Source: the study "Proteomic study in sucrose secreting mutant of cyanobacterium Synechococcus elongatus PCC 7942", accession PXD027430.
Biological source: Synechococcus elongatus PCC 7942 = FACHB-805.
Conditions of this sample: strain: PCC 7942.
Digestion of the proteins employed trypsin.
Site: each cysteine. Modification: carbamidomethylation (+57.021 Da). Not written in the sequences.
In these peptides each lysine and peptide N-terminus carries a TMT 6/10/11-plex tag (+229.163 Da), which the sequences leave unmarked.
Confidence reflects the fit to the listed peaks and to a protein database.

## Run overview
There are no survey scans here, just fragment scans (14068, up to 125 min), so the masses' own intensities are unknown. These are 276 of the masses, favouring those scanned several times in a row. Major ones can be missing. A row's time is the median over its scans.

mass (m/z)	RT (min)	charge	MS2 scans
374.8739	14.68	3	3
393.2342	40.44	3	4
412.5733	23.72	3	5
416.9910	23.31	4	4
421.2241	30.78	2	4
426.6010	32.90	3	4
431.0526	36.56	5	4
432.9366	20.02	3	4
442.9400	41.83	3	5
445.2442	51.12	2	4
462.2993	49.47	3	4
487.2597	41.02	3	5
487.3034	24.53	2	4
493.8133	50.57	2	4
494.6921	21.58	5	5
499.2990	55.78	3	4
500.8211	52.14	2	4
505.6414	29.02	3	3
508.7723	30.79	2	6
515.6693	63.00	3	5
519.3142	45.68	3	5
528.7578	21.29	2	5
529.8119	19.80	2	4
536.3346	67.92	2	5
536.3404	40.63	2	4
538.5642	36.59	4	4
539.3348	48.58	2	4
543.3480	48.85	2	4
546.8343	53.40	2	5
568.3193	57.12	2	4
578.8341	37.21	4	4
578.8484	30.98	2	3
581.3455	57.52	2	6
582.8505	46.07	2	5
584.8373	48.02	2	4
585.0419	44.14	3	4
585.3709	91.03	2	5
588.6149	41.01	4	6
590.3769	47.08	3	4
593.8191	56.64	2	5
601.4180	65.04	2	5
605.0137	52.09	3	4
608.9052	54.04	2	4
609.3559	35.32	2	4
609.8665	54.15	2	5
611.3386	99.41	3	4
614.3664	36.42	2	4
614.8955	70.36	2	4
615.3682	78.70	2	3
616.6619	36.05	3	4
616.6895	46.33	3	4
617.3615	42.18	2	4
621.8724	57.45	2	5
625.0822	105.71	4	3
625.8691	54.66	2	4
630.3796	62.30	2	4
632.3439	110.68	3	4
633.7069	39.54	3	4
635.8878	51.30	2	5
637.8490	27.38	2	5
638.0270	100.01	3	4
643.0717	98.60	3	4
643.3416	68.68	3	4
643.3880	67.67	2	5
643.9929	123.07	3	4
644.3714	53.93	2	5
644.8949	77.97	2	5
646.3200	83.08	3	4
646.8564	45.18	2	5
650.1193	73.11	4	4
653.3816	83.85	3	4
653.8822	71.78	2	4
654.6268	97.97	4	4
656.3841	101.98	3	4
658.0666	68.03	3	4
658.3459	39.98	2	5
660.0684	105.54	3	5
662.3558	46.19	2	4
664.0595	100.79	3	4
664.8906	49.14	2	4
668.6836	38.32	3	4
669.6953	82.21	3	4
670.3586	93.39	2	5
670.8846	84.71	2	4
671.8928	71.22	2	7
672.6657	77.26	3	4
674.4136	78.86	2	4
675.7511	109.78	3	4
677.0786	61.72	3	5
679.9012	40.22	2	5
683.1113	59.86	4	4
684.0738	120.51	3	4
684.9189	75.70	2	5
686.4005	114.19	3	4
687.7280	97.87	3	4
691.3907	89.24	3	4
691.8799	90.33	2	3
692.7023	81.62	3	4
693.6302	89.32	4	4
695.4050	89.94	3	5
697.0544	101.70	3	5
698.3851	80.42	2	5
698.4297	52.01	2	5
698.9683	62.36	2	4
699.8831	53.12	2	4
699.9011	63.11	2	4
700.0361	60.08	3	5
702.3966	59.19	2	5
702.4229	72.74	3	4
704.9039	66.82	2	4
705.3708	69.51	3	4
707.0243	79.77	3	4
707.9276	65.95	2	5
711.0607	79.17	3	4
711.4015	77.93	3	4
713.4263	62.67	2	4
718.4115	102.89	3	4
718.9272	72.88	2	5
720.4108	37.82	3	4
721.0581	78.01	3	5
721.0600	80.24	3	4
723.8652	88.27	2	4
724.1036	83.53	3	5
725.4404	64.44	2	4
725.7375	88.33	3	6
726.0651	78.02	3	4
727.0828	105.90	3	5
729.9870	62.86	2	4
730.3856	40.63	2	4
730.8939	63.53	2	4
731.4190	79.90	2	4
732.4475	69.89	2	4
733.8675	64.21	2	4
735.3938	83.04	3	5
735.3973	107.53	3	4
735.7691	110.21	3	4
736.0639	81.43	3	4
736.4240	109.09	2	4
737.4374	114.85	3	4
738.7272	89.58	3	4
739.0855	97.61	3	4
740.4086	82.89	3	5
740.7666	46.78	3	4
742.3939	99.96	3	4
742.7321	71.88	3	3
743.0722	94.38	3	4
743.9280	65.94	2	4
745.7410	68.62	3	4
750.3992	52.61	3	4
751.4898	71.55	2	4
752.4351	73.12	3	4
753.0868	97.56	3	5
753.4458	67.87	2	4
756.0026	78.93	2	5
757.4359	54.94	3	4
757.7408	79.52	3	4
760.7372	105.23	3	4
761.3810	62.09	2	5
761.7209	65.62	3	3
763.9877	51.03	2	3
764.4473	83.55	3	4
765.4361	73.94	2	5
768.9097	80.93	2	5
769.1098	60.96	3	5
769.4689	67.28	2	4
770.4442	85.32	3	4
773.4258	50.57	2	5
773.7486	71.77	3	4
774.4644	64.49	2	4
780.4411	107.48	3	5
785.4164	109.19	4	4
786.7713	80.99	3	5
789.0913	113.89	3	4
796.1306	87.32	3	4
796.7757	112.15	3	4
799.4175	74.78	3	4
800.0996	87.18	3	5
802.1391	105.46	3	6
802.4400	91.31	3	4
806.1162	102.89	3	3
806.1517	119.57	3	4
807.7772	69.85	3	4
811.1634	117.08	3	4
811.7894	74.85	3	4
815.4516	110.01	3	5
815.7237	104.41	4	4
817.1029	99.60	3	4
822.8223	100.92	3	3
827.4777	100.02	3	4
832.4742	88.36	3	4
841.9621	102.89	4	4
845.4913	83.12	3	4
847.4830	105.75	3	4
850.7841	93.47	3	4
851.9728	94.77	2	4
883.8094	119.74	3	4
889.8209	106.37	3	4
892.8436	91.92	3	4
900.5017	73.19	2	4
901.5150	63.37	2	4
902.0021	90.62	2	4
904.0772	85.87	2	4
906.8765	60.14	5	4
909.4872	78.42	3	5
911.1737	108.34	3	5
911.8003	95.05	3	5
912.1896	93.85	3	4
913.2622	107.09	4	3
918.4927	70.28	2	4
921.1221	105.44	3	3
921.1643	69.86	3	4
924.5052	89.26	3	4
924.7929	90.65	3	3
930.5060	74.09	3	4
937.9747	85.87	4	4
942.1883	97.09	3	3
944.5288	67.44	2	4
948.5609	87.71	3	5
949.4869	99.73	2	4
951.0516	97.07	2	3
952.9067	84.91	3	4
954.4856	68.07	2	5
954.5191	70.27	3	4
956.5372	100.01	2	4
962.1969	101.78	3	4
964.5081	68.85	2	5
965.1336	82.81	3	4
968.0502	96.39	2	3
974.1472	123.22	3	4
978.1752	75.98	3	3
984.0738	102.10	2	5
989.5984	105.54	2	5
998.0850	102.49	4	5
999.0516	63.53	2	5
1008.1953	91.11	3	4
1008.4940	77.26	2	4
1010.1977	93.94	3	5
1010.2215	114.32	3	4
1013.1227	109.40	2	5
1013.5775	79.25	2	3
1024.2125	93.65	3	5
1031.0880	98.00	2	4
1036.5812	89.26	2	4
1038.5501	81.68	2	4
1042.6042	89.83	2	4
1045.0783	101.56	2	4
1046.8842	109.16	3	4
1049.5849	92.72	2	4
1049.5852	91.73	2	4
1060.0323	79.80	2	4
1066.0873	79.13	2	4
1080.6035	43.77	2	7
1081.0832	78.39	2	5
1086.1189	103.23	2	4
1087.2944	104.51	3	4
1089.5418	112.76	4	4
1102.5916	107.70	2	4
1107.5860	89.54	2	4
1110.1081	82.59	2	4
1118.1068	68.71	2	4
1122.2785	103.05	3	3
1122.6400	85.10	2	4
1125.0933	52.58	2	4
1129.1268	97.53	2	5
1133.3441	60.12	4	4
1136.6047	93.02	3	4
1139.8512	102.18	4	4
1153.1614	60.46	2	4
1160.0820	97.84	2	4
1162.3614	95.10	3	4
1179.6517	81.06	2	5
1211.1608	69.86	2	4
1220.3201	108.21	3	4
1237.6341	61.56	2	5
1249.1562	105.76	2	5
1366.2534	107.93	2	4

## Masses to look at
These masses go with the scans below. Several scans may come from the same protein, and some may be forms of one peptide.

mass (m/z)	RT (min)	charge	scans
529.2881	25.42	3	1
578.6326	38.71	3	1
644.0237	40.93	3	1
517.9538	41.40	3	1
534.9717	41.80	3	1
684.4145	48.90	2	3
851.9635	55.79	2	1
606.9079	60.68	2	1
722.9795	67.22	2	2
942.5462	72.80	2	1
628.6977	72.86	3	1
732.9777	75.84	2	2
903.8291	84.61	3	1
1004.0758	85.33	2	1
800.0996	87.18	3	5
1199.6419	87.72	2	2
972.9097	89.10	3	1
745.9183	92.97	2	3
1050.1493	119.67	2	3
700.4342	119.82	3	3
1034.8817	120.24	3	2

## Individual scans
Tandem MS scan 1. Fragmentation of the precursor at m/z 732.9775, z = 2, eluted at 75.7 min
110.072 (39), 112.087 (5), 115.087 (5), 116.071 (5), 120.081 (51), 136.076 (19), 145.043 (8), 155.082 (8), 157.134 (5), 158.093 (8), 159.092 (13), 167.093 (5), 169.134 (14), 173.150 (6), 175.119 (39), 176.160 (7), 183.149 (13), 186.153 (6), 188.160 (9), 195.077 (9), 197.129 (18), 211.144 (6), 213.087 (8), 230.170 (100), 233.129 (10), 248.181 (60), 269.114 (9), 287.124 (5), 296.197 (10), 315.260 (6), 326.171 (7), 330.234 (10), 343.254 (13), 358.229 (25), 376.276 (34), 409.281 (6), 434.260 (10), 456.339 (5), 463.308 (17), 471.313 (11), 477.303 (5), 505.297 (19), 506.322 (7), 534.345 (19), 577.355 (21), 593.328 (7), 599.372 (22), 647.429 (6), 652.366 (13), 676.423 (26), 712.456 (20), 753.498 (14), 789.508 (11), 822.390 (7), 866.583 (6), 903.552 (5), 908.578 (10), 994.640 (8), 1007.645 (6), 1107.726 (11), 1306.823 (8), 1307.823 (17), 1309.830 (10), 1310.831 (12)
Hits: {"QLQLPVVLVAR": "99%"}
From: ATP-dependent dethiobiotin synthetase BioD (bioD, Q31SA7)
What each peak is: 230.170: whole tag, 175.119: y1, 358.229: b1, 599.372: b3, 712.456: b4, 753.498: y7, 471.313: b2, 1107.726: y10, 296.197: internal-PVV, 330.234: a1, 908.578: b6, 158.093: y1-NH3, 994.640: y9, 866.583: y8, 409.281: internal-LPVV, 1007.645: b7, 112.087: imm R-NH3

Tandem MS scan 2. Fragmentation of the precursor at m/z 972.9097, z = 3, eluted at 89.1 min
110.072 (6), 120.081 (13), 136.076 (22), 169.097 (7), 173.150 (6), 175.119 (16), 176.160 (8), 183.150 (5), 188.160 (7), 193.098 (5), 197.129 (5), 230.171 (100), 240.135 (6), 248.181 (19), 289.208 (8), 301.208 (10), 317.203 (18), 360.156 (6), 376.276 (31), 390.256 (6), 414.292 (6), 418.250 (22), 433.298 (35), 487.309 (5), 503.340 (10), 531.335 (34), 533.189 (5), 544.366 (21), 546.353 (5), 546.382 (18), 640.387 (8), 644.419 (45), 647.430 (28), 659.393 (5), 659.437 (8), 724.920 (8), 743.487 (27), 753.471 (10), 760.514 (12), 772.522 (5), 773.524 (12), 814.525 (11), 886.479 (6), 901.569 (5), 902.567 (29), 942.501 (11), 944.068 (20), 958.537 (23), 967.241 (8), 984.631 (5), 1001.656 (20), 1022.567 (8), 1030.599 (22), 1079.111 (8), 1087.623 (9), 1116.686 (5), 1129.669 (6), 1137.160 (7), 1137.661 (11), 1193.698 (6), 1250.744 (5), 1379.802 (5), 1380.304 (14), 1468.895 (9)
Hits: {"STLLVATDVYRPAAIDQLITLGK": "99%"}
From: Signal recognition particle protein (ffh, Q55311)
What each peak is: 230.171: whole tag, 644.419: b4, 433.298: y2, 531.335: b3, 376.276: y1, 647.430: y4, 743.487: b5, 958.537: b16++, 1030.599: b8, 418.250: b2, 136.076: imm Y, 944.068: y15++, 1001.656: y7, 317.203: b1, 546.382: y3, 760.514: y5, 814.525: b6, 1137.661: y19++ isotope, 503.340: a3, 1468.895: y12, 1087.623: y18++, 967.241: precursor-NH3+++, 1022.567: b17++, 289.208: a1, 724.920: b11++, 1079.111: b18++, 169.097: internal-PA, 1137.160: y19++, 390.256: a2, 240.135: internal-PAA, 1129.669: b9, 1193.698: y20++, 984.631: y7-NH3, 1116.686: y8

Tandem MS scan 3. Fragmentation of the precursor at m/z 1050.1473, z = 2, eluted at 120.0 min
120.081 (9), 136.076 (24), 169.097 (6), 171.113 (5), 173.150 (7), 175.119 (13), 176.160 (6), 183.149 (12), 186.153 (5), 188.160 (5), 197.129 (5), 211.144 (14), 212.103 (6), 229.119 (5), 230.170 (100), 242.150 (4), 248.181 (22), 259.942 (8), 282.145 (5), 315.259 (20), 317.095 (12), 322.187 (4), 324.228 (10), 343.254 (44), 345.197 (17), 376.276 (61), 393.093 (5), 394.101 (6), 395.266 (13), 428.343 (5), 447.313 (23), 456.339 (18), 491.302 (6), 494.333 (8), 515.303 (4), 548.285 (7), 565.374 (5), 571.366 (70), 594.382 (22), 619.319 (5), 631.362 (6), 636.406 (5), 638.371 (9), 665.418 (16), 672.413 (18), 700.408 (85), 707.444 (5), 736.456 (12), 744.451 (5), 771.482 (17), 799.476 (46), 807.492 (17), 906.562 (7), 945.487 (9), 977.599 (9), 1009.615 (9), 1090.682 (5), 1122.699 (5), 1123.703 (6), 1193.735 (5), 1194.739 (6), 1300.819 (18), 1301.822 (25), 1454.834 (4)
Hits: {"LIDEVPILAVAAAFAK": "99%"}
From: 3-phosphoshikimate 1-carboxyvinyltransferase (aroA, Q31RQ5)
What each peak is: 230.170: whole tag, 700.408: b4, 571.366: b3, 376.276: y1, 799.476: b5, 343.254: b1, 1301.822: y11 isotope, 447.313: y2, 594.382: y3, 315.259: a1, 672.413: a4, 456.339: b2, 1300.819: y11, 807.492: y6, 771.482: a5, 665.418: y4, 211.144: internal-PI, 395.266: internal-PILA, 183.149: internal-PI-CO, 736.456: y5, 324.228: internal-PIL, 1009.615: b7, 977.599: y8, 120.081: imm F, 494.333: internal-PILAV, 906.562: y7, 1194.739: b9 isotope, 1123.703: b8 isotope, 1193.735: b9, 229.119: internal-ID, 197.129: internal-VP, 565.374: internal-PILAVA, 1090.682: y9, 171.113: internal-AV, 428.343: a2, 1122.699: b8, 242.150: internal-AVA

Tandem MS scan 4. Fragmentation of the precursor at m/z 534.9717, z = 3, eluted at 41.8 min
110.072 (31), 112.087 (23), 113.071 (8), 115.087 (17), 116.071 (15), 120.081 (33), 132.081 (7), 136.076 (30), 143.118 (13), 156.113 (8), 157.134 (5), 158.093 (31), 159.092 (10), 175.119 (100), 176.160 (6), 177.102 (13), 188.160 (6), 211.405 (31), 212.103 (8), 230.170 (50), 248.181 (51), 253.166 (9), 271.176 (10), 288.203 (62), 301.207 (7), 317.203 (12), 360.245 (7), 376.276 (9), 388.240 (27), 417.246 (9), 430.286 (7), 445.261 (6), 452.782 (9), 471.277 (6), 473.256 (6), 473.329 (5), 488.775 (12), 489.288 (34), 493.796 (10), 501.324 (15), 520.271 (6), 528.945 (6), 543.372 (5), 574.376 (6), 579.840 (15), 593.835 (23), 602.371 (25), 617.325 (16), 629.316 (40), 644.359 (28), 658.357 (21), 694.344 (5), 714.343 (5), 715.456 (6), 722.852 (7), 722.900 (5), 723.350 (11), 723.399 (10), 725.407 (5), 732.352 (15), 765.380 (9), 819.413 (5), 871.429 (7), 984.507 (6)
Hits: {"GTTIIRDAEELR": "99%"}
From: 3-phosphoshikimate 1-carboxyvinyltransferase (aroA, Q31RQ5)
What each peak is: 175.119: y1, 288.203: y2, 230.170: whole tag, 489.288: b3, 158.093: y1-NH3, 388.240: b2, 602.371: b4, 112.087: imm R-NH3, 593.835: b9++, 658.357: b10++, 617.325: y5, 732.352: y6, 493.796: b7++, 271.176: y2-NH3, 417.246: y3, 871.429: y7-NH3, 360.245: a2, 574.376: a4, 984.507: y8-NH3, 715.456: b5, 471.277: b3-H2O, 714.343: y6-H2O

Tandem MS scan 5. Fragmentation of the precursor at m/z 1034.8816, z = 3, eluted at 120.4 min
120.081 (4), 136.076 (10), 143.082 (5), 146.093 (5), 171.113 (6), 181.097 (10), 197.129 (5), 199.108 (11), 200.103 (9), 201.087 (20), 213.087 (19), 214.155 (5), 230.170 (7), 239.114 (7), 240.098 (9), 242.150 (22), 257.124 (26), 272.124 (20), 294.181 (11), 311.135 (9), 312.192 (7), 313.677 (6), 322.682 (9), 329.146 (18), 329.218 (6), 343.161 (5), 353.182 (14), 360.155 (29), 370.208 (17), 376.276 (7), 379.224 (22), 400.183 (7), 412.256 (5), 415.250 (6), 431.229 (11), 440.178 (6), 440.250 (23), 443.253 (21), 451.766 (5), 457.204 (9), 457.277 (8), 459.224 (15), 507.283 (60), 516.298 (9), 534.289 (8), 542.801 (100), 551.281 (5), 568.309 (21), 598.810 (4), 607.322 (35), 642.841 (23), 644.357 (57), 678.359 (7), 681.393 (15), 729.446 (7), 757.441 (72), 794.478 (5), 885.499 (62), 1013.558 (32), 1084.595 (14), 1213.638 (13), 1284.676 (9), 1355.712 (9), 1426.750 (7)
Hits: {"GQTQIQQAEAAAVSYPDFVPTLQQLLG": "90%"}
From: 3-phosphoshikimate 1-carboxyvinyltransferase (aroA, Q31RQ5)
What each peak is: 757.441: b5, 885.499: b6, 644.357: b4, 1013.558: b7, 360.155: internal-PDF, 440.250: internal-PTLQ, 242.150: internal-AAV, 568.309: internal-PTLQQ, 272.124: internal-AEA, 329.146: internal-QAE, 370.208: internal-QIQ, 681.393: internal-PTLQQL, 459.224: internal-PDFV, 1084.595: b8, 1213.638: b9, 294.181: internal-PTL-H2O, 136.076: imm Y, 457.204: internal-QQAE, 516.298: b3, 1284.676: b10, 1355.712: b11, 311.135: internal-QAE-H2O, 729.446: a5, 400.183: internal-QAEA, 230.170: whole tag, 312.192: internal-PTL, 1426.750: b12, 415.250: b2, 171.113: y2-H2O, 412.256: y4-H2O, 343.161: internal-AEAA, 120.081: imm F

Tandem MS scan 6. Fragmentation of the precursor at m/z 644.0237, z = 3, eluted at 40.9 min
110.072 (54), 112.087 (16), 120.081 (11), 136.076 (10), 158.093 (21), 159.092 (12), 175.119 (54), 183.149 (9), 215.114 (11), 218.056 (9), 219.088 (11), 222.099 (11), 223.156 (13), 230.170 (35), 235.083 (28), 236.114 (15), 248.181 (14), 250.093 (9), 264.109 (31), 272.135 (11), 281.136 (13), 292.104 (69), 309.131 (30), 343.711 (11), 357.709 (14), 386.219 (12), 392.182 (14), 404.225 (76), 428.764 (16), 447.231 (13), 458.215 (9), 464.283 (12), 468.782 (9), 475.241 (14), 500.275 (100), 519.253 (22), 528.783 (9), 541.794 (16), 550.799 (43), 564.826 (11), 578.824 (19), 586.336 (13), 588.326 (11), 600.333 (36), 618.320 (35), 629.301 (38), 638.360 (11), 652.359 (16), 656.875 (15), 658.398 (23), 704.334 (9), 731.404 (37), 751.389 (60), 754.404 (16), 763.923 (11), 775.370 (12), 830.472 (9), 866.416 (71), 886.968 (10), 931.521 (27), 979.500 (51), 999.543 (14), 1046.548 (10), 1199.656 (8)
Hits: {"ARQEGIDTVIVDTAGR": "99%"}
From: Signal recognition particle protein (ffh, Q55311)
What each peak is: 500.275: b7++, 404.225: y4, 175.119: y1, 550.799: b8++, 731.404: y7, 600.333: b9++, 618.320: y6, 230.170: whole tag, 931.521: y9, 519.253: y5, 158.093: y1-NH3, 112.087: imm R-NH3, 541.794: b8-H2O++, 754.404: b5-NH3, 656.875: b10++, 357.709: b4++, 999.543: b7, 386.219: b5++, 215.114: y2-NH3, 763.923: b12++, 1046.548: y10, 830.472: y8, 1199.656: b9

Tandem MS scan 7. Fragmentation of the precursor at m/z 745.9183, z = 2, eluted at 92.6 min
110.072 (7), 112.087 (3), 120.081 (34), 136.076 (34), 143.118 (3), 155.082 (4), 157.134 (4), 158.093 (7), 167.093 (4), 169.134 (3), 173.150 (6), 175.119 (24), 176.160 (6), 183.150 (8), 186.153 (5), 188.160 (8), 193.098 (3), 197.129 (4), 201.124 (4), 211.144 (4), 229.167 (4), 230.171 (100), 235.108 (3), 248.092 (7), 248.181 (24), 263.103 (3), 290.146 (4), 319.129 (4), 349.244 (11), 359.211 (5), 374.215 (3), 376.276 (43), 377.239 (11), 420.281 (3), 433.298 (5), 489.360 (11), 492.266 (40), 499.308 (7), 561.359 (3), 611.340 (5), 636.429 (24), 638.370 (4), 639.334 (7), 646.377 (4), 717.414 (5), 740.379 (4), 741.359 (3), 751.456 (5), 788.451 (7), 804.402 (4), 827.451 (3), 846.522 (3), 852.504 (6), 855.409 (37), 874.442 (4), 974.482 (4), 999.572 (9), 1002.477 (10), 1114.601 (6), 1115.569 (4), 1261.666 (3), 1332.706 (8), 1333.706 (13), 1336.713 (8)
Hits: {"FDFTDFLK": "99%"}
From: Signal recognition particle protein (ffh, Q55311)
What each peak is: 230.171: whole tag, 376.276: y1, 492.266: b2, 855.409: b5, 120.081: imm F, 636.429: y3, 377.239: b1, 489.360: y2, 349.244: a1, 1002.477: b6, 999.572: y6, 639.334: b3, 852.504: y5, 1114.601: y7, 751.456: y4, 611.340: a3, 1115.569: b7, 740.379: b4, 974.482: a6, 263.103: internal-DF, 235.108: internal-DF-CO

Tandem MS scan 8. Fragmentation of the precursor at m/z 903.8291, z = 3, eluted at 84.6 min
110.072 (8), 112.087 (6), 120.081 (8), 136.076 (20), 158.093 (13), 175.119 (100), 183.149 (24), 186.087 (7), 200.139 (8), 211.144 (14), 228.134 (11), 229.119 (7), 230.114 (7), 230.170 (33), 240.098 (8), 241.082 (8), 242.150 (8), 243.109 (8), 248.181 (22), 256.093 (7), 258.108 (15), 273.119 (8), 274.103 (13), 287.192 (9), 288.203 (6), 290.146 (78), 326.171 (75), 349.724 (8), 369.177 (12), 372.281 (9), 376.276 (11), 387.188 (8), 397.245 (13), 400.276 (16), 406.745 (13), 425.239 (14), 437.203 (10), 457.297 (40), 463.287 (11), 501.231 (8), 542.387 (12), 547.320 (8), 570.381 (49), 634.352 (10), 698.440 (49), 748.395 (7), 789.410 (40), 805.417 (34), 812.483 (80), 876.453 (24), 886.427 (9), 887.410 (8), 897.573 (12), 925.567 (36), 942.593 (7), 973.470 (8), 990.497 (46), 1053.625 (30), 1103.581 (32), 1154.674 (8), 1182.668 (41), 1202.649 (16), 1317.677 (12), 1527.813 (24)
Hits: {"GIGLQNLQEPLDVLNAGNSGTTIR": "99%"}
From: 3-phosphoshikimate 1-carboxyvinyltransferase (aroA, Q31RQ5)
What each peak is: 175.119: y1, 812.483: b6, 326.171: internal-PLD, 570.381: b4, 698.440: b5, 990.497: y10, 1182.668: b9, 457.297: b3, 925.567: b7, 805.417: y8, 230.170: whole tag, 1103.581: y11, 1053.625: b8, 1527.813: y15, 183.149: internal-PL-CO, 876.453: y9, 1202.649: y12, 400.276: b2, 258.108: internal-QE, 211.144: internal-PL, 425.239: internal-PLDV, 158.093: y1-NH3, 542.387: a4, 1317.677: y13, 897.573: a7, 228.134: internal-NL, 634.352: y6, 287.192: b1, 372.281: a2, 243.109: internal-QN, 242.150: internal-LQ, 973.470: y10-NH3, 200.139: internal-NL-CO, 1154.674: a9, 240.098: internal-QE-H2O, 547.320: y5, 229.119: internal-LD, 748.395: y7, 186.087: internal-NA, 230.114: internal-QE-CO, 112.087: imm R-NH3, 288.203: y2

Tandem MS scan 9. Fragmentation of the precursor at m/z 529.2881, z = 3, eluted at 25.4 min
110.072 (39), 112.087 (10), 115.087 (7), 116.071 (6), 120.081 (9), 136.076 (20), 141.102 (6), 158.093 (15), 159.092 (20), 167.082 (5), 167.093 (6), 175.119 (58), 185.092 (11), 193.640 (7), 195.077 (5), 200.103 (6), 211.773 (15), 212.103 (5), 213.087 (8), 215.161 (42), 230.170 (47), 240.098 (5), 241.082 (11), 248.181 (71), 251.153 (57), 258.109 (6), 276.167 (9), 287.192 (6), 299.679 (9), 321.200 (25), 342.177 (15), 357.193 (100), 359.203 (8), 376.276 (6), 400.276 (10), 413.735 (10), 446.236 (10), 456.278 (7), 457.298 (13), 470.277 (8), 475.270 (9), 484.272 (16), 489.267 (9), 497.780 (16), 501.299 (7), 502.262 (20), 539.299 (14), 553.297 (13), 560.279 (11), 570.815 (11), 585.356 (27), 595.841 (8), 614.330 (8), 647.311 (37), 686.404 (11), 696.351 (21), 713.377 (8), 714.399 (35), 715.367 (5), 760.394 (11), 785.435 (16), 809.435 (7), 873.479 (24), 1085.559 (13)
Hits: {"RDPDLLSNSPSR": "99%"}
From: Signal recognition particle protein (ffh, Q55311)
What each peak is: 357.193: b4++, 175.119: y1, 251.153: b2++, 230.170: whole tag, 647.311: y6, 873.479: y8, 696.351: b4-NH3, 484.272: b2-NH3, 158.093: y1-NH3, 342.177: y3-NH3, 1085.559: y10, 570.815: b8++, 185.092: internal-SP, 760.394: y7, 560.279: y5, 413.735: b5++, 446.236: y4, 112.087: imm R-NH3, 299.679: b3++, 359.203: y3, 470.277: b6++, 213.087: internal-DP, 713.377: b4, 614.330: b9++, 809.435: b5-NH3, 193.640: b1++, 501.299: b2, 167.082: internal-SP-H2O

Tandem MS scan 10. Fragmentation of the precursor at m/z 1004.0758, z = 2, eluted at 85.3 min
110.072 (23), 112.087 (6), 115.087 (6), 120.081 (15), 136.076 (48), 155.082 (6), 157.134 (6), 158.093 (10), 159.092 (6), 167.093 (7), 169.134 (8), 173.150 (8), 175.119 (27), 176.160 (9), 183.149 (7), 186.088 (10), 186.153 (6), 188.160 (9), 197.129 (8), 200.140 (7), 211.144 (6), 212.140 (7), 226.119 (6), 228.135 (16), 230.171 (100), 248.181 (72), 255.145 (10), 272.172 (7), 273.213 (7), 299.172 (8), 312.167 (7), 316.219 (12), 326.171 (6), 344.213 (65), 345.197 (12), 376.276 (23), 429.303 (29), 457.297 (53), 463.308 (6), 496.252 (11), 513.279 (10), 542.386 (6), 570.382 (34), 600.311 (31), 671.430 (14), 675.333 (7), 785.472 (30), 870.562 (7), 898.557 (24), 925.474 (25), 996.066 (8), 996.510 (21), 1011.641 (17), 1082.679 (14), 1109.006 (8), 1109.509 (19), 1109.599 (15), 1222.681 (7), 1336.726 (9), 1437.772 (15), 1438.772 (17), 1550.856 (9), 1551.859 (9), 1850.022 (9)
Hits: {"NLLTNLLAPVESPSGPR": "99%"}
From: Methionine aminopeptidase (map, Q31KE3)
What each peak is: 230.171: whole tag, 344.213: b1, 457.297: b2, 570.382: b3, 600.311: y6, 785.472: b5, 429.303: a2, 175.119: y1, 925.474: y9, 898.557: b6, 996.510: y10, 1011.641: b7, 1438.772: y14 isotope, 228.135: internal-NL, 1109.599: y11, 1437.772: y14, 1082.679: b8, 671.430: b4, 316.219: a1, 496.252: y5-NH3, 158.093: y1-NH3, 255.145: y2-NH3, 513.279: y5, 1551.859: y15 isotope, 1550.856: y15, 1336.726: y13, 169.134: internal-PV-CO, 197.129: internal-PV, 312.167: y3-NH3, 1222.681: y12, 870.562: a6, 200.140: internal-NL-CO, 272.172: y2, 112.087: imm R-NH3, 155.082: internal-GP, 326.171: internal-PVE, 542.386: a3

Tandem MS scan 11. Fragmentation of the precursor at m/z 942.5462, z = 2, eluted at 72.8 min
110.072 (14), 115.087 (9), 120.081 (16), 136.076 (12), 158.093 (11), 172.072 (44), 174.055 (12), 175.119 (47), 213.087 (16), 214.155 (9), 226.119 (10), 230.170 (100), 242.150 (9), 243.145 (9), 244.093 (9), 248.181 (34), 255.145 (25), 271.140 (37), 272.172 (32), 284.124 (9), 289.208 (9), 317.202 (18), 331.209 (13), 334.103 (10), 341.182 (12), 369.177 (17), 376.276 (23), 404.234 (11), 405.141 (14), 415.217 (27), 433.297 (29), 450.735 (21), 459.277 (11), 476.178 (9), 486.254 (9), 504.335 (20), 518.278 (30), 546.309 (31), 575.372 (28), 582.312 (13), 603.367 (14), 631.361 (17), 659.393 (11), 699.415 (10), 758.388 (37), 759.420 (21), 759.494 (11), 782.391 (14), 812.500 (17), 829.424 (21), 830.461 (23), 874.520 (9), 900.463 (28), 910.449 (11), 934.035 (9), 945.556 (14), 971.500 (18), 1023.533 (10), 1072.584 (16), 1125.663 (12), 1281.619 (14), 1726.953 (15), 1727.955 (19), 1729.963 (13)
Hits: {"SSNLQAIEIGGSLIPR": "99%"}
From: 3-phosphoshikimate 1-carboxyvinyltransferase (aroA, Q31RQ5)
What each peak is: 230.170: whole tag, 175.119: y1, 272.172: y2, 518.278: b3, 255.145: y2-NH3, 830.461: b6, 759.420: b5, 317.202: b1, 812.500: y8, 631.361: b4, 1072.584: b8, 603.367: a4, 1125.663: y11, 158.093: y1-NH3, 404.234: b2, 699.415: y7, 934.035: precursor-NH3++, 289.208: a1

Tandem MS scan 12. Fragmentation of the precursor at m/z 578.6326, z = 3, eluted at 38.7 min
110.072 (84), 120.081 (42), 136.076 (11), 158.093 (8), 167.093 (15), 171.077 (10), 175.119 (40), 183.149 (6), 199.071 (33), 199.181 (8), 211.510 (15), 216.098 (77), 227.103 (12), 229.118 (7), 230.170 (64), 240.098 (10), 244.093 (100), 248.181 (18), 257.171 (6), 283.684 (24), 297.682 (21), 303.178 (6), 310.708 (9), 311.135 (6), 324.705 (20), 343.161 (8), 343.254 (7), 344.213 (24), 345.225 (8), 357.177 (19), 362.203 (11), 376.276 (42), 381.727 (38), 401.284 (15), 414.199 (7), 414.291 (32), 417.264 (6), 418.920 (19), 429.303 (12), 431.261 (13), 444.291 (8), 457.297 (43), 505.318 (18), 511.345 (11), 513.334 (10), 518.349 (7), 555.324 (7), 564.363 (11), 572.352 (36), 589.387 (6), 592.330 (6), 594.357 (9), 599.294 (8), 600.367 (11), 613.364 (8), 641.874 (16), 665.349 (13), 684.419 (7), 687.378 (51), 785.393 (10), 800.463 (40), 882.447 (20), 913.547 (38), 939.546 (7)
Hits: {"NLHEEPSVFNYR": "99%"}
From: Methionine aminopeptidase (map, Q31KE3)
What each peak is: 110.072: imm H, 230.170: whole tag, 457.297: b2, 120.081: imm F, 175.119: y1, 344.213: b1, 297.682: b3++, 882.447: y7, 429.303: a2, 362.203: b4++, 136.076: imm Y, 785.393: y6, 594.357: b3, 158.093: y1-NH3, 599.294: y4

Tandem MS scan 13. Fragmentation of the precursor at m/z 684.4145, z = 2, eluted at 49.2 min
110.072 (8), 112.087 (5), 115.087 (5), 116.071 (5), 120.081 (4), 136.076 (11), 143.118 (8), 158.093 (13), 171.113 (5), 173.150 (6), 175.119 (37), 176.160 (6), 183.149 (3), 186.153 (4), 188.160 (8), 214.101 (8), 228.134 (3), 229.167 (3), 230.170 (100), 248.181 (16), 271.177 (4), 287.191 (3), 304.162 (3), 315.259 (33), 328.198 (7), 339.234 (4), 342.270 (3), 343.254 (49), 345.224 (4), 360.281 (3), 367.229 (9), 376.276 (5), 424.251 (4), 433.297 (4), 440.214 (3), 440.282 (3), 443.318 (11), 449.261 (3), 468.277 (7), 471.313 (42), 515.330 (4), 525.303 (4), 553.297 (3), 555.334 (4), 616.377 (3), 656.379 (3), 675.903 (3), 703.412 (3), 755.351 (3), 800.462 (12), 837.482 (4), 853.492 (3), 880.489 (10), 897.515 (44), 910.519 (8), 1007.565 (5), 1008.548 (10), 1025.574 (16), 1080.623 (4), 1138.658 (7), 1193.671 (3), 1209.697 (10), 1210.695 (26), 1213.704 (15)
Hits: {"IQPPSTGIGLR": "99%"}
From: 3-phosphoshikimate 1-carboxyvinyltransferase (aroA, Q31RQ5)
What each peak is: 230.170: whole tag, 343.254: b1, 897.515: y9, 471.313: b2, 175.119: y1, 315.259: a1, 1025.574: y10, 158.093: y1-NH3, 800.462: y8, 443.318: a2, 880.489: y9-NH3, 1008.548: y10-NH3, 910.519: b7, 143.118: internal-GI-CO, 328.198: y3-NH3, 112.087: imm R-NH3, 171.113: internal-GI, 1007.565: y10-H2O, 1080.623: b9, 515.330: y5, 271.177: y2-NH3, 345.224: y3, 553.297: internal-PPSTGI, 449.261: y9++, 228.134: internal-GIG, 675.903: precursor-NH3++, 440.214: internal-PPSTG, 703.412: y7, 853.492: b6, 616.377: y6

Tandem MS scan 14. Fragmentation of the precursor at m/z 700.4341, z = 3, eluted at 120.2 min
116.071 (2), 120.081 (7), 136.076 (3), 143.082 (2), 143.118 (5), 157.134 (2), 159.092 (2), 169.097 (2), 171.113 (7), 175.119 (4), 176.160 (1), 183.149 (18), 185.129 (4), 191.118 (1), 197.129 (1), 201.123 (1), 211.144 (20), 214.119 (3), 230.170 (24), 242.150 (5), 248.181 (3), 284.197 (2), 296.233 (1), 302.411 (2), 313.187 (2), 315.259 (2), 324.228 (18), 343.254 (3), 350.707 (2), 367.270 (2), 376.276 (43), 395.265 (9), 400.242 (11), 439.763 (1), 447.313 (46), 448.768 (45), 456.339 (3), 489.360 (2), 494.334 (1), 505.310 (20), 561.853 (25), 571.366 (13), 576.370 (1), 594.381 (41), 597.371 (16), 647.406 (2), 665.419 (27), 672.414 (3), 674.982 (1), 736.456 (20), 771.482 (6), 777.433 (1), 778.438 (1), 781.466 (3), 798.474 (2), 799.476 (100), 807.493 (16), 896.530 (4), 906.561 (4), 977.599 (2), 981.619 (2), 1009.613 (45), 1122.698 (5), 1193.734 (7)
Same neutral mass as scan 3, in a different charge state and at about the same time. Recurring here: scan 3's y1, y2, y3, y4, y5, y6, y7 and y8.
Hits: {"LIDEVPILAVAAAFAK": "99%"}
From: 3-phosphoshikimate 1-carboxyvinyltransferase (aroA, Q31RQ5)
What each peak is: 799.476: b5, 447.313: y2, 1009.613: b7, 376.276: y1, 594.381: y3, 665.419: y4, 230.170: whole tag, 736.456: y5, 211.144: internal-PI, 324.228: internal-PIL, 183.149: internal-PI-CO, 807.493: y6, 571.366: b3, 395.265: internal-PILA, 120.081: imm F, 1193.734: b9, 171.113: internal-AV, 771.482: a5, 242.150: internal-AVA, 1122.698: b8, 143.118: internal-AV-CO, 896.530: b6, 185.129: internal-LA, 906.561: y7, 343.254: b1, 781.466: b5-H2O, 456.339: b2, 214.119: internal-AAA, 284.197: internal-LAV, 143.082: internal-AA, 977.599: y8, 315.259: a1, 157.134: internal-LA-CO, 647.406: y4-H2O, 313.187: internal-AVAA, 981.619: a7, 494.334: internal-PILAV, 197.129: internal-VP, 576.370: y3-H2O

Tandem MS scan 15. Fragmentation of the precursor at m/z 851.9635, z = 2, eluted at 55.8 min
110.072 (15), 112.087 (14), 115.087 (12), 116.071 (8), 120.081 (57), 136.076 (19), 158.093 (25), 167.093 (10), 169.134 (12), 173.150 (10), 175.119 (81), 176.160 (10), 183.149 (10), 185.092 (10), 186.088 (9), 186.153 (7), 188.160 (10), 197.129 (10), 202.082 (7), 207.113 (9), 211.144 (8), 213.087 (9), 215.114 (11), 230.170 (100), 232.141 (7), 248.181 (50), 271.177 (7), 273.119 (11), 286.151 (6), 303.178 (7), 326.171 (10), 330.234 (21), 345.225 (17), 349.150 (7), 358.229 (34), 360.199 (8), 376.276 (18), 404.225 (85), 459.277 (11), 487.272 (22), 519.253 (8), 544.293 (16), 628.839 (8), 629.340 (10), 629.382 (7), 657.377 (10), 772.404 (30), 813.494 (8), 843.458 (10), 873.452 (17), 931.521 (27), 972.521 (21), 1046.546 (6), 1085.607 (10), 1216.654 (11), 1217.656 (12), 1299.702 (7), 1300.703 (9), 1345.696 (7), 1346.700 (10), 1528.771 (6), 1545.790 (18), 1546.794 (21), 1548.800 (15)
Against scan 6, the neutral mass is about 227.14 Da lighter. Shared peaks include scan 6's y1, y4, y5, y9 and y10. Moved by the same mass: scan 6's b7 to 772.404 (b5 here), b9 to 972.521 (b7 here).
Hits: {"QEGIDTVIVDTAGR": "99%"}
From: Signal recognition particle protein (ffh, Q55311)
What each peak is: 230.170: whole tag, 404.225: y4, 175.119: y1, 358.229: b1, 772.404: b5, 931.521: y9, 158.093: y1-NH3, 487.272: b2, 972.521: b7, 330.234: a1, 873.452: b6, 544.293: b3, 112.087: imm R-NH3, 1217.656: y12 isotope, 215.114: y2-NH3, 1216.654: y12, 459.277: a2, 1085.607: b8, 843.458: precursor-NH3++, 1346.700: y13 isotope, 657.377: b4, 1300.703: b10 isotope, 519.253: y5, 629.382: a4, 303.178: y3, 1299.702: b10, 1345.696: y13, 232.141: y2, 286.151: y3-NH3, 1046.546: y10

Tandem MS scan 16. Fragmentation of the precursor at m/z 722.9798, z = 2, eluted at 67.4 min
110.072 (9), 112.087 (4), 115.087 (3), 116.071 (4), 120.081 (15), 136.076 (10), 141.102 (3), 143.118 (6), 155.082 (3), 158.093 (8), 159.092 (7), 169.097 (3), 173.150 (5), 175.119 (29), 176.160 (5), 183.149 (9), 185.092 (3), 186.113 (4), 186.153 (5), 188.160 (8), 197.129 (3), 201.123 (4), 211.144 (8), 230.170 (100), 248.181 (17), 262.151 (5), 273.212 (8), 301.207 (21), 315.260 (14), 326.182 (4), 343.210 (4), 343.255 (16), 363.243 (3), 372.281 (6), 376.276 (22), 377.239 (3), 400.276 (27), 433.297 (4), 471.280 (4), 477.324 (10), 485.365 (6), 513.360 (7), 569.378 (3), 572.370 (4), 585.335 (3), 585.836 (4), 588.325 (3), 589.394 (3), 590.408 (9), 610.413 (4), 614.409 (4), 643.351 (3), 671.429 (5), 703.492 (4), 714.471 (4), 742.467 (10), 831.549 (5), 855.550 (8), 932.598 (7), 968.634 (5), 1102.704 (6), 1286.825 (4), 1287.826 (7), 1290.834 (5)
Hits: {"IGITGAILTK": "99%"}
From: Signal recognition particle protein (ffh, Q55311)
What each peak is: 230.170: whole tag, 400.276: b2, 376.276: y1, 343.255: b1, 315.260: a1, 742.467: b6, 477.324: y2, 590.408: y3, 855.550: b7, 513.360: b3, 932.598: y7, 1102.704: y9, 485.365: a3, 372.281: a2, 831.549: y6, 968.634: b8, 671.429: b5, 714.471: precursor-NH3++, 703.492: y4, 614.409: b4

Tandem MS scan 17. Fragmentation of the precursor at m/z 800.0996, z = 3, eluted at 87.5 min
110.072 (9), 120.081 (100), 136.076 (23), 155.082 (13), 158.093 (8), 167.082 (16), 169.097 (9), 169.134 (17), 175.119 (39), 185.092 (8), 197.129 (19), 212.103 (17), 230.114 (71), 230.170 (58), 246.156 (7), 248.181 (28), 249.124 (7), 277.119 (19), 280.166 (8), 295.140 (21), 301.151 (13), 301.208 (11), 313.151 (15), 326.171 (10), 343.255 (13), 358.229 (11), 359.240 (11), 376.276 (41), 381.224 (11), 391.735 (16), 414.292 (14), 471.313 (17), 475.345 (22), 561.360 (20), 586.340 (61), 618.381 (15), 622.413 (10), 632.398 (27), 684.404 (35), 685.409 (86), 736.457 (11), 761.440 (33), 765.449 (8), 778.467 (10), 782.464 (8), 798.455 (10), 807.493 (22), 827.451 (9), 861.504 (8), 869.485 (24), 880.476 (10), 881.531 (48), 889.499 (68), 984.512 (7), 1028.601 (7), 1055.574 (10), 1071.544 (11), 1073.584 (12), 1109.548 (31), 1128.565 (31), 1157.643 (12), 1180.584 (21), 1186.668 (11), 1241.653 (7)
Hits: {"QIDVPVFELGSDANPVEIAR": "99%"}
From: Signal recognition particle protein (ffh, Q55311)
What each peak is: 120.081: imm F, 685.409: b4, 586.340: b3, 230.170: whole tag, 881.531: b6, 175.119: y1, 684.404: y6, 1128.565: y11, 869.485: y8, 471.313: b2, 1157.643: b8, 358.229: b1, 1071.544: y10, 359.240: y3, 326.171: internal-PVE, 798.455: y7, 158.093: y1-NH3, 782.464: b5, 1028.601: b7, 1241.653: y12, 246.156: y2, 984.512: y9
Another precursor seems to contribute: LQFFDNDAPNTVANFVK (3+), giving 376.276: y1, 475.345: y2, 618.381: b3, 622.413: y3, 736.457: y4, 765.449: b4, 807.493: y5, 880.476: b5, 1109.548: b7, 1180.584: b8

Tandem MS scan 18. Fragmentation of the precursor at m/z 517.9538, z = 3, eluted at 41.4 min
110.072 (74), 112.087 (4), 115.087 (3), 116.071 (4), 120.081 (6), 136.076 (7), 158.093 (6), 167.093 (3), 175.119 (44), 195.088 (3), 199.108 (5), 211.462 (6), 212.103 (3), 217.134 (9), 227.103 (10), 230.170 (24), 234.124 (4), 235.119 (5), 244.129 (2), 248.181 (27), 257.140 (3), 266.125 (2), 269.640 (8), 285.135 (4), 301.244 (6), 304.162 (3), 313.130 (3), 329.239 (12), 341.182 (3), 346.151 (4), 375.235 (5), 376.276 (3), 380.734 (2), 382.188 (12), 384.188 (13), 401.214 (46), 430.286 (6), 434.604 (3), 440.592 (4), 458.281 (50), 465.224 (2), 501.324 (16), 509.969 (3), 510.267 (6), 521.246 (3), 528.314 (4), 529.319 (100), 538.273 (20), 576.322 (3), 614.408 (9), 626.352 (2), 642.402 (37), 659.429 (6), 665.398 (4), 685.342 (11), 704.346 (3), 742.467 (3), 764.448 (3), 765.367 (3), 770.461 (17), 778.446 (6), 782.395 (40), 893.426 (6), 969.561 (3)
Hits: {"VEALQPFHPER": "99%"}
From: Signal recognition particle protein (ffh, Q55311)
What each peak is: 529.319: b3, 110.072: imm H, 458.281: b2, 401.214: y3, 175.119: y1, 782.395: y6, 642.402: b4, 230.170: whole tag, 538.273: y4, 770.461: b5, 501.324: a3, 384.188: y3-NH3, 329.239: b1, 382.188: internal-PFH, 685.342: y5, 227.103: internal-PE, 614.408: a4, 269.640: y4++, 301.244: a1, 158.093: y1-NH3, 120.081: imm F, 893.426: y7-NH3, 430.286: a2, 235.119: internal-HP, 199.108: internal-PE-CO, 285.135: internal-FH, 112.087: imm R-NH3, 257.140: internal-FH-CO, 576.322: b8++, 521.246: y4-NH3, 765.367: y6-NH3, 742.467: a5, 304.162: y2

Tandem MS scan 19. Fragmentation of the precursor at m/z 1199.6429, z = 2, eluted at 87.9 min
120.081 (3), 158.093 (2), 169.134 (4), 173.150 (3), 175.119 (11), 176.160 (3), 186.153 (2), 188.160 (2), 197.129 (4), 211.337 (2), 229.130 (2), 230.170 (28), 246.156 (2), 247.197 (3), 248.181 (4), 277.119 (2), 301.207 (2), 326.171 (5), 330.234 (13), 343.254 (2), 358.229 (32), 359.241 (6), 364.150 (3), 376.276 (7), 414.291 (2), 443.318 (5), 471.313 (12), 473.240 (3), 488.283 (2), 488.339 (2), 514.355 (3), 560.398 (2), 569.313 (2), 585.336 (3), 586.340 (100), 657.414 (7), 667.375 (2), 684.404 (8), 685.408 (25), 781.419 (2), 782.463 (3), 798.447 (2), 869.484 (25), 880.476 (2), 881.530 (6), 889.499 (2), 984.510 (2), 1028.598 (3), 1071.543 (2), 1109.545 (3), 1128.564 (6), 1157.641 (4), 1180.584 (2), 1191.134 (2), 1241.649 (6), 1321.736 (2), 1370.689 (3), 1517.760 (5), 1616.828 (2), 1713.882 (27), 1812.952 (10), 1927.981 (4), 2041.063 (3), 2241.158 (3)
The same neutral mass as scan 17, in a different charge state and at about the same time. The peaks in common include scan 17's y3, y6, y7, y8, y9, y10, y11 and y12.
Hits: {"QIDVPVFELGSDANPVEIAR": "99%"}
From: Signal recognition particle protein (ffh, Q55311)
What each peak is: 586.340: b3, 358.229: b1, 230.170: whole tag, 1713.882: y16, 685.408: b4, 869.484: y8, 330.234: a1, 471.313: b2, 175.119: y1, 1812.952: y17, 684.404: y6, 657.414: a4, 1241.649: y12, 1128.564: y11, 359.241: y3, 881.530: b6, 326.171: internal-PVE, 443.318: a2, 1517.760: y14, 197.129: internal-VP, 169.134: internal-VP-CO, 1927.981: y18, 1157.641: b8, 120.081: imm F, 1370.689: y13, 473.240: internal-PVFE, 782.463: b5, 1028.598: b7, 2041.063: y19, 246.156: y2, 569.313: b3-NH3, 781.419: y7-NH3, 798.447: y7, 158.093: y1-NH3, 1616.828: y15, 277.119: internal-FE, 1191.134: precursor-NH3++, 984.510: y9, 1071.543: y10, 667.375: y6-NH3, 229.130: y2-NH3, 488.283: y4

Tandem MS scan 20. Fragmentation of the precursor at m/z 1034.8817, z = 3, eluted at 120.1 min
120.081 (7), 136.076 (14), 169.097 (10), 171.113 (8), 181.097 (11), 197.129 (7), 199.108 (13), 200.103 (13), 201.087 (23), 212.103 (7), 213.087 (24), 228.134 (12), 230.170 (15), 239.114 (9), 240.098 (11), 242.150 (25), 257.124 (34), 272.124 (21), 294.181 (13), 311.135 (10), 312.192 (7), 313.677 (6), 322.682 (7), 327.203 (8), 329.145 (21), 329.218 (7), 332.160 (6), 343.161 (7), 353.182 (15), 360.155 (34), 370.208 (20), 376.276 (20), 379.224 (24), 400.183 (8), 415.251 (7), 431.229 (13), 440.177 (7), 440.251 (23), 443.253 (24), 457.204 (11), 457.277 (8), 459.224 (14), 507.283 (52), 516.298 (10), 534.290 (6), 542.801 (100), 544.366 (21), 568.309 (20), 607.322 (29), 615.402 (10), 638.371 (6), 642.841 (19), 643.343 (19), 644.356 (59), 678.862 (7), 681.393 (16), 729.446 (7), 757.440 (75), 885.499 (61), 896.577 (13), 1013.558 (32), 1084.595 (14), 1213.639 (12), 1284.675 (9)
The same precursor as scan 5 and at about the same time. Shared peaks include scan 5's b3, b4, b5, b6, b7, b8, b9 and b10.
Hits: {"GQTQIQQAEAAAVSYPDFVPTLQQLLG": "90%"}
From: 3-phosphoshikimate 1-carboxyvinyltransferase (aroA, Q31RQ5)
What each peak is: 757.440: b5, 885.499: b6, 644.356: b4, 360.155: internal-PDF, 1013.558: b7, 242.150: internal-AAV, 440.251: internal-PTLQ, 272.124: internal-AEA, 329.145: internal-QAE, 370.208: internal-QIQ, 568.309: internal-PTLQQ, 681.393: internal-PTLQQL, 230.170: whole tag, 136.076: imm Y, 1084.595: b8, 459.224: internal-PDFV, 294.181: internal-PTL-H2O, 1213.639: b9, 457.204: internal-QQAE, 311.135: internal-QAE-H2O, 516.298: b3, 1284.675: b10, 400.183: internal-QAEA, 171.113: y2-H2O, 415.251: b2, 120.081: imm F, 312.192: internal-PTL, 729.446: a5, 343.161: internal-AEAA

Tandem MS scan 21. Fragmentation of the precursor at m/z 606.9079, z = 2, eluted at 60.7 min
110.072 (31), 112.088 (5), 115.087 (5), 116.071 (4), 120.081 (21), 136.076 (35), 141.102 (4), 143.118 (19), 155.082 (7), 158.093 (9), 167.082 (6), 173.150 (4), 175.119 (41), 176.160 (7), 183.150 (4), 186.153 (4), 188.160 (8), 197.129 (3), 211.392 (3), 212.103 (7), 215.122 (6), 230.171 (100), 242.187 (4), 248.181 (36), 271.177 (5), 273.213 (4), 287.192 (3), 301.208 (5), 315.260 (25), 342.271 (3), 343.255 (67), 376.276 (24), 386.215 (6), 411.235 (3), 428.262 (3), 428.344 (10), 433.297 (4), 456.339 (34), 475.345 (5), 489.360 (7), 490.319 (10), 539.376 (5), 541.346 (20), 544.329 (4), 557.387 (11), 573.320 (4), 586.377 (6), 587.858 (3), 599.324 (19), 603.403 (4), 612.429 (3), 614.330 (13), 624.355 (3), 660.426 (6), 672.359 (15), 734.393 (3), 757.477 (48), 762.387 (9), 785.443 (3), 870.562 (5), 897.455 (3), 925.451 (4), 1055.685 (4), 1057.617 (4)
Hits: {"LIPGLGGK": "99%"}
From: Signal recognition particle protein (ffh, Q55311)
What each peak is: 230.171: whole tag, 343.255: b1, 757.477: y6, 456.339: b2, 315.260: a1, 376.276: y1, 428.344: a2, 490.319: y3, 586.377: y4-NH3, 660.426: y5, 870.562: y7, 433.297: y2, 603.403: y4

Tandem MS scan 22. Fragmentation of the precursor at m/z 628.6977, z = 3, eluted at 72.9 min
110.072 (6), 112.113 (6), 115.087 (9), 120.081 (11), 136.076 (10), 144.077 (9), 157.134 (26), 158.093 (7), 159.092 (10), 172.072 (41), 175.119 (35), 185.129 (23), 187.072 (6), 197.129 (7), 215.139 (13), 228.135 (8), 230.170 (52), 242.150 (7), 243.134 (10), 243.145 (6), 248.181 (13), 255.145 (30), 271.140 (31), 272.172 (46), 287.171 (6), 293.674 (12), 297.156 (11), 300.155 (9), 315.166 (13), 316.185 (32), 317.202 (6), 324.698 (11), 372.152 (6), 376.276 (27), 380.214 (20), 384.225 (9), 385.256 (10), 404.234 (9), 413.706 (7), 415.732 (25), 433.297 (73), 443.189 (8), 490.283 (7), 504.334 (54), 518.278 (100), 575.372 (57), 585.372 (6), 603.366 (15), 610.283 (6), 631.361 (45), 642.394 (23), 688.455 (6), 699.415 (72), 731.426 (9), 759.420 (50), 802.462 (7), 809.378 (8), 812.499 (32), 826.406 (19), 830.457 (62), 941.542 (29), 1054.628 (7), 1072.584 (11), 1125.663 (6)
The same neutral mass as scan 11, at another charge and at about the same time. Recurring here: that scan's b5, b6, b8, y1, y2, y7, y8 and y11.
Hits: {"SSNLQAIEIGGSLIPR": "99%"}
From: 3-phosphoshikimate 1-carboxyvinyltransferase (aroA, Q31RQ5)
What each peak is: 518.278: b3, 699.415: y7, 830.457: b6, 230.170: whole tag, 759.420: b5, 272.172: y2, 631.361: b4, 175.119: y1, 812.499: y8, 255.145: y2-NH3, 941.542: y9, 157.134: internal-AI-CO, 642.394: y6, 185.129: internal-AI, 603.366: a4, 215.139: internal-IE-CO, 315.166: internal-SNL, 297.156: internal-SNL-H2O, 1072.584: b8, 243.134: internal-IE, 385.256: y3, 300.155: internal-EIG, 731.426: a5, 404.234: b2, 228.135: internal-NL, 158.093: y1-NH3, 490.283: a3, 1054.628: y10, 802.462: a6, 242.150: internal-LQ, 585.372: y5, 317.202: b1, 1125.663: y11

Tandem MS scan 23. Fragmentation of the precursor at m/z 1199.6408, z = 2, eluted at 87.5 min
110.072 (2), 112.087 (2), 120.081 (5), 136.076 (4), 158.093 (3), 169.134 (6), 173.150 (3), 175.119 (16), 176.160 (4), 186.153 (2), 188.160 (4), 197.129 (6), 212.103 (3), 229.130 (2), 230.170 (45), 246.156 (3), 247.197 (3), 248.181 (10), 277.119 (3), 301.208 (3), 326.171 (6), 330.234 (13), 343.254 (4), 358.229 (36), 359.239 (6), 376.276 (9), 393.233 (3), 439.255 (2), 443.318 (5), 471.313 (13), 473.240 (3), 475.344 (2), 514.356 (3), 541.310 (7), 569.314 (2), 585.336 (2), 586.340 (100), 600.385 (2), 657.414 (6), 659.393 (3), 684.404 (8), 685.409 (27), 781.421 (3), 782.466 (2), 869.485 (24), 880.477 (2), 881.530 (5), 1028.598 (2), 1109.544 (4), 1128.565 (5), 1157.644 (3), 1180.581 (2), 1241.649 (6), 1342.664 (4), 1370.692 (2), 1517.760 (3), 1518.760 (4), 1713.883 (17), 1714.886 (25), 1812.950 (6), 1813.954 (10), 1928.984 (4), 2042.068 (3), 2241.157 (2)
The same precursor as scan 19 and at about the same time. Shared peaks include scan 19's y6, y8, y11, y12, y13, y14, y16 and y17.
Hits: {"QIDVPVFELGSDANPVEIAR": "95%"}
From: Signal recognition particle protein (ffh, Q55311)
What each peak is: 586.340: b3, 230.170: whole tag, 358.229: b1, 685.409: b4, 1714.886: b14, 869.485: y8, 1713.883: y16, 175.119: y1, 471.313: b2, 330.234: a1, 1813.954: y17 isotope, 684.404: y6, 197.129: internal-VP, 169.134: internal-VP-CO, 1241.649: y12, 326.171: internal-PVE, 1812.950: y17, 657.414: a4, 359.239: y3, 120.081: imm F, 443.318: a2, 881.530: b6, 1128.565: y11, 1518.760: y14 isotope, 1517.760: y14, 473.240: internal-PVFE, 246.156: y2, 158.093: y1-NH3, 1157.644: b8, 212.103: internal-NP, 277.119: internal-FE, 781.421: y7-NH3, 1370.692: y13, 569.314: b3-NH3, 782.466: b5, 1028.598: b7, 229.130: y2-NH3, 439.255: internal-PVEI, 112.087: imm R-NH3

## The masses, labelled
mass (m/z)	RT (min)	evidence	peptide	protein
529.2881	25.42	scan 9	RDPDLLSNSPSR	ffh
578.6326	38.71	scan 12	NLHEEPSVFNYR	map
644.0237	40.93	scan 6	ARQEGIDTVIVDTAGR	ffh
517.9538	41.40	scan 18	VEALQPFHPER	ffh
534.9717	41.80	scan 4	GTTIIRDAEELR	aroA
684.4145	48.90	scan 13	IQPPSTGIGLR	aroA
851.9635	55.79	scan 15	QEGIDTVIVDTAGR	ffh
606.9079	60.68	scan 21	LIPGLGGK	ffh
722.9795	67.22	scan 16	IGITGAILTK	ffh
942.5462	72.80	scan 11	SSNLQAIEIGGSLIPR	aroA
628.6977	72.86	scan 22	SSNLQAIEIGGSLIPR	aroA
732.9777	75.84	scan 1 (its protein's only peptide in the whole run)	QLQLPVVLVAR	bioD (rests on one peptide)
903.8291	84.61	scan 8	GIGLQNLQEPLDVLNAGNSGTTIR	aroA
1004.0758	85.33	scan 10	NLLTNLLAPVESPSGPR	map
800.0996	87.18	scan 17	QIDVPVFELGSDANPVEIAR	ffh
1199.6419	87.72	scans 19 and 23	QIDVPVFELGSDANPVEIAR	ffh
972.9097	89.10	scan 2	STLLVATDVYRPAAIDQLITLGK	ffh
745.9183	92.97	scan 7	FDFTDFLK	ffh
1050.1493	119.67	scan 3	LIDEVPILAVAAAFAK	aroA
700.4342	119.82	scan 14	LIDEVPILAVAAAFAK	aroA
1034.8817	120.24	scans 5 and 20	GQTQIQQAEAAAVSYPDFVPTLQQLLG	aroA

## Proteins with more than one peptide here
- Scans 2, 6, 7, 9, 15, 16, 17, 18, 19, 21 and 23: 9 peptides of Signal recognition particle protein (ffh, Q55311). These scans cover residues 130-172, 178-193, 239-248, 278-288, 327-334, 351-358 and 387-398 of its 485 residues.
- Scans 3, 4, 5, 8, 11, 13, 14, 20 and 22: 6 peptides of 3-phosphoshikimate 1-carboxyvinyltransferase (aroA, Q31RQ5). These scans cover residues 19-29, 92-115, 317-360 and 422-448 of its 448 residues.
- Scans 10 and 12: 2 peptides of Methionine aminopeptidase (map, Q31KE3). These scans cover residues 2-18 and 198-209 of its 277 residues.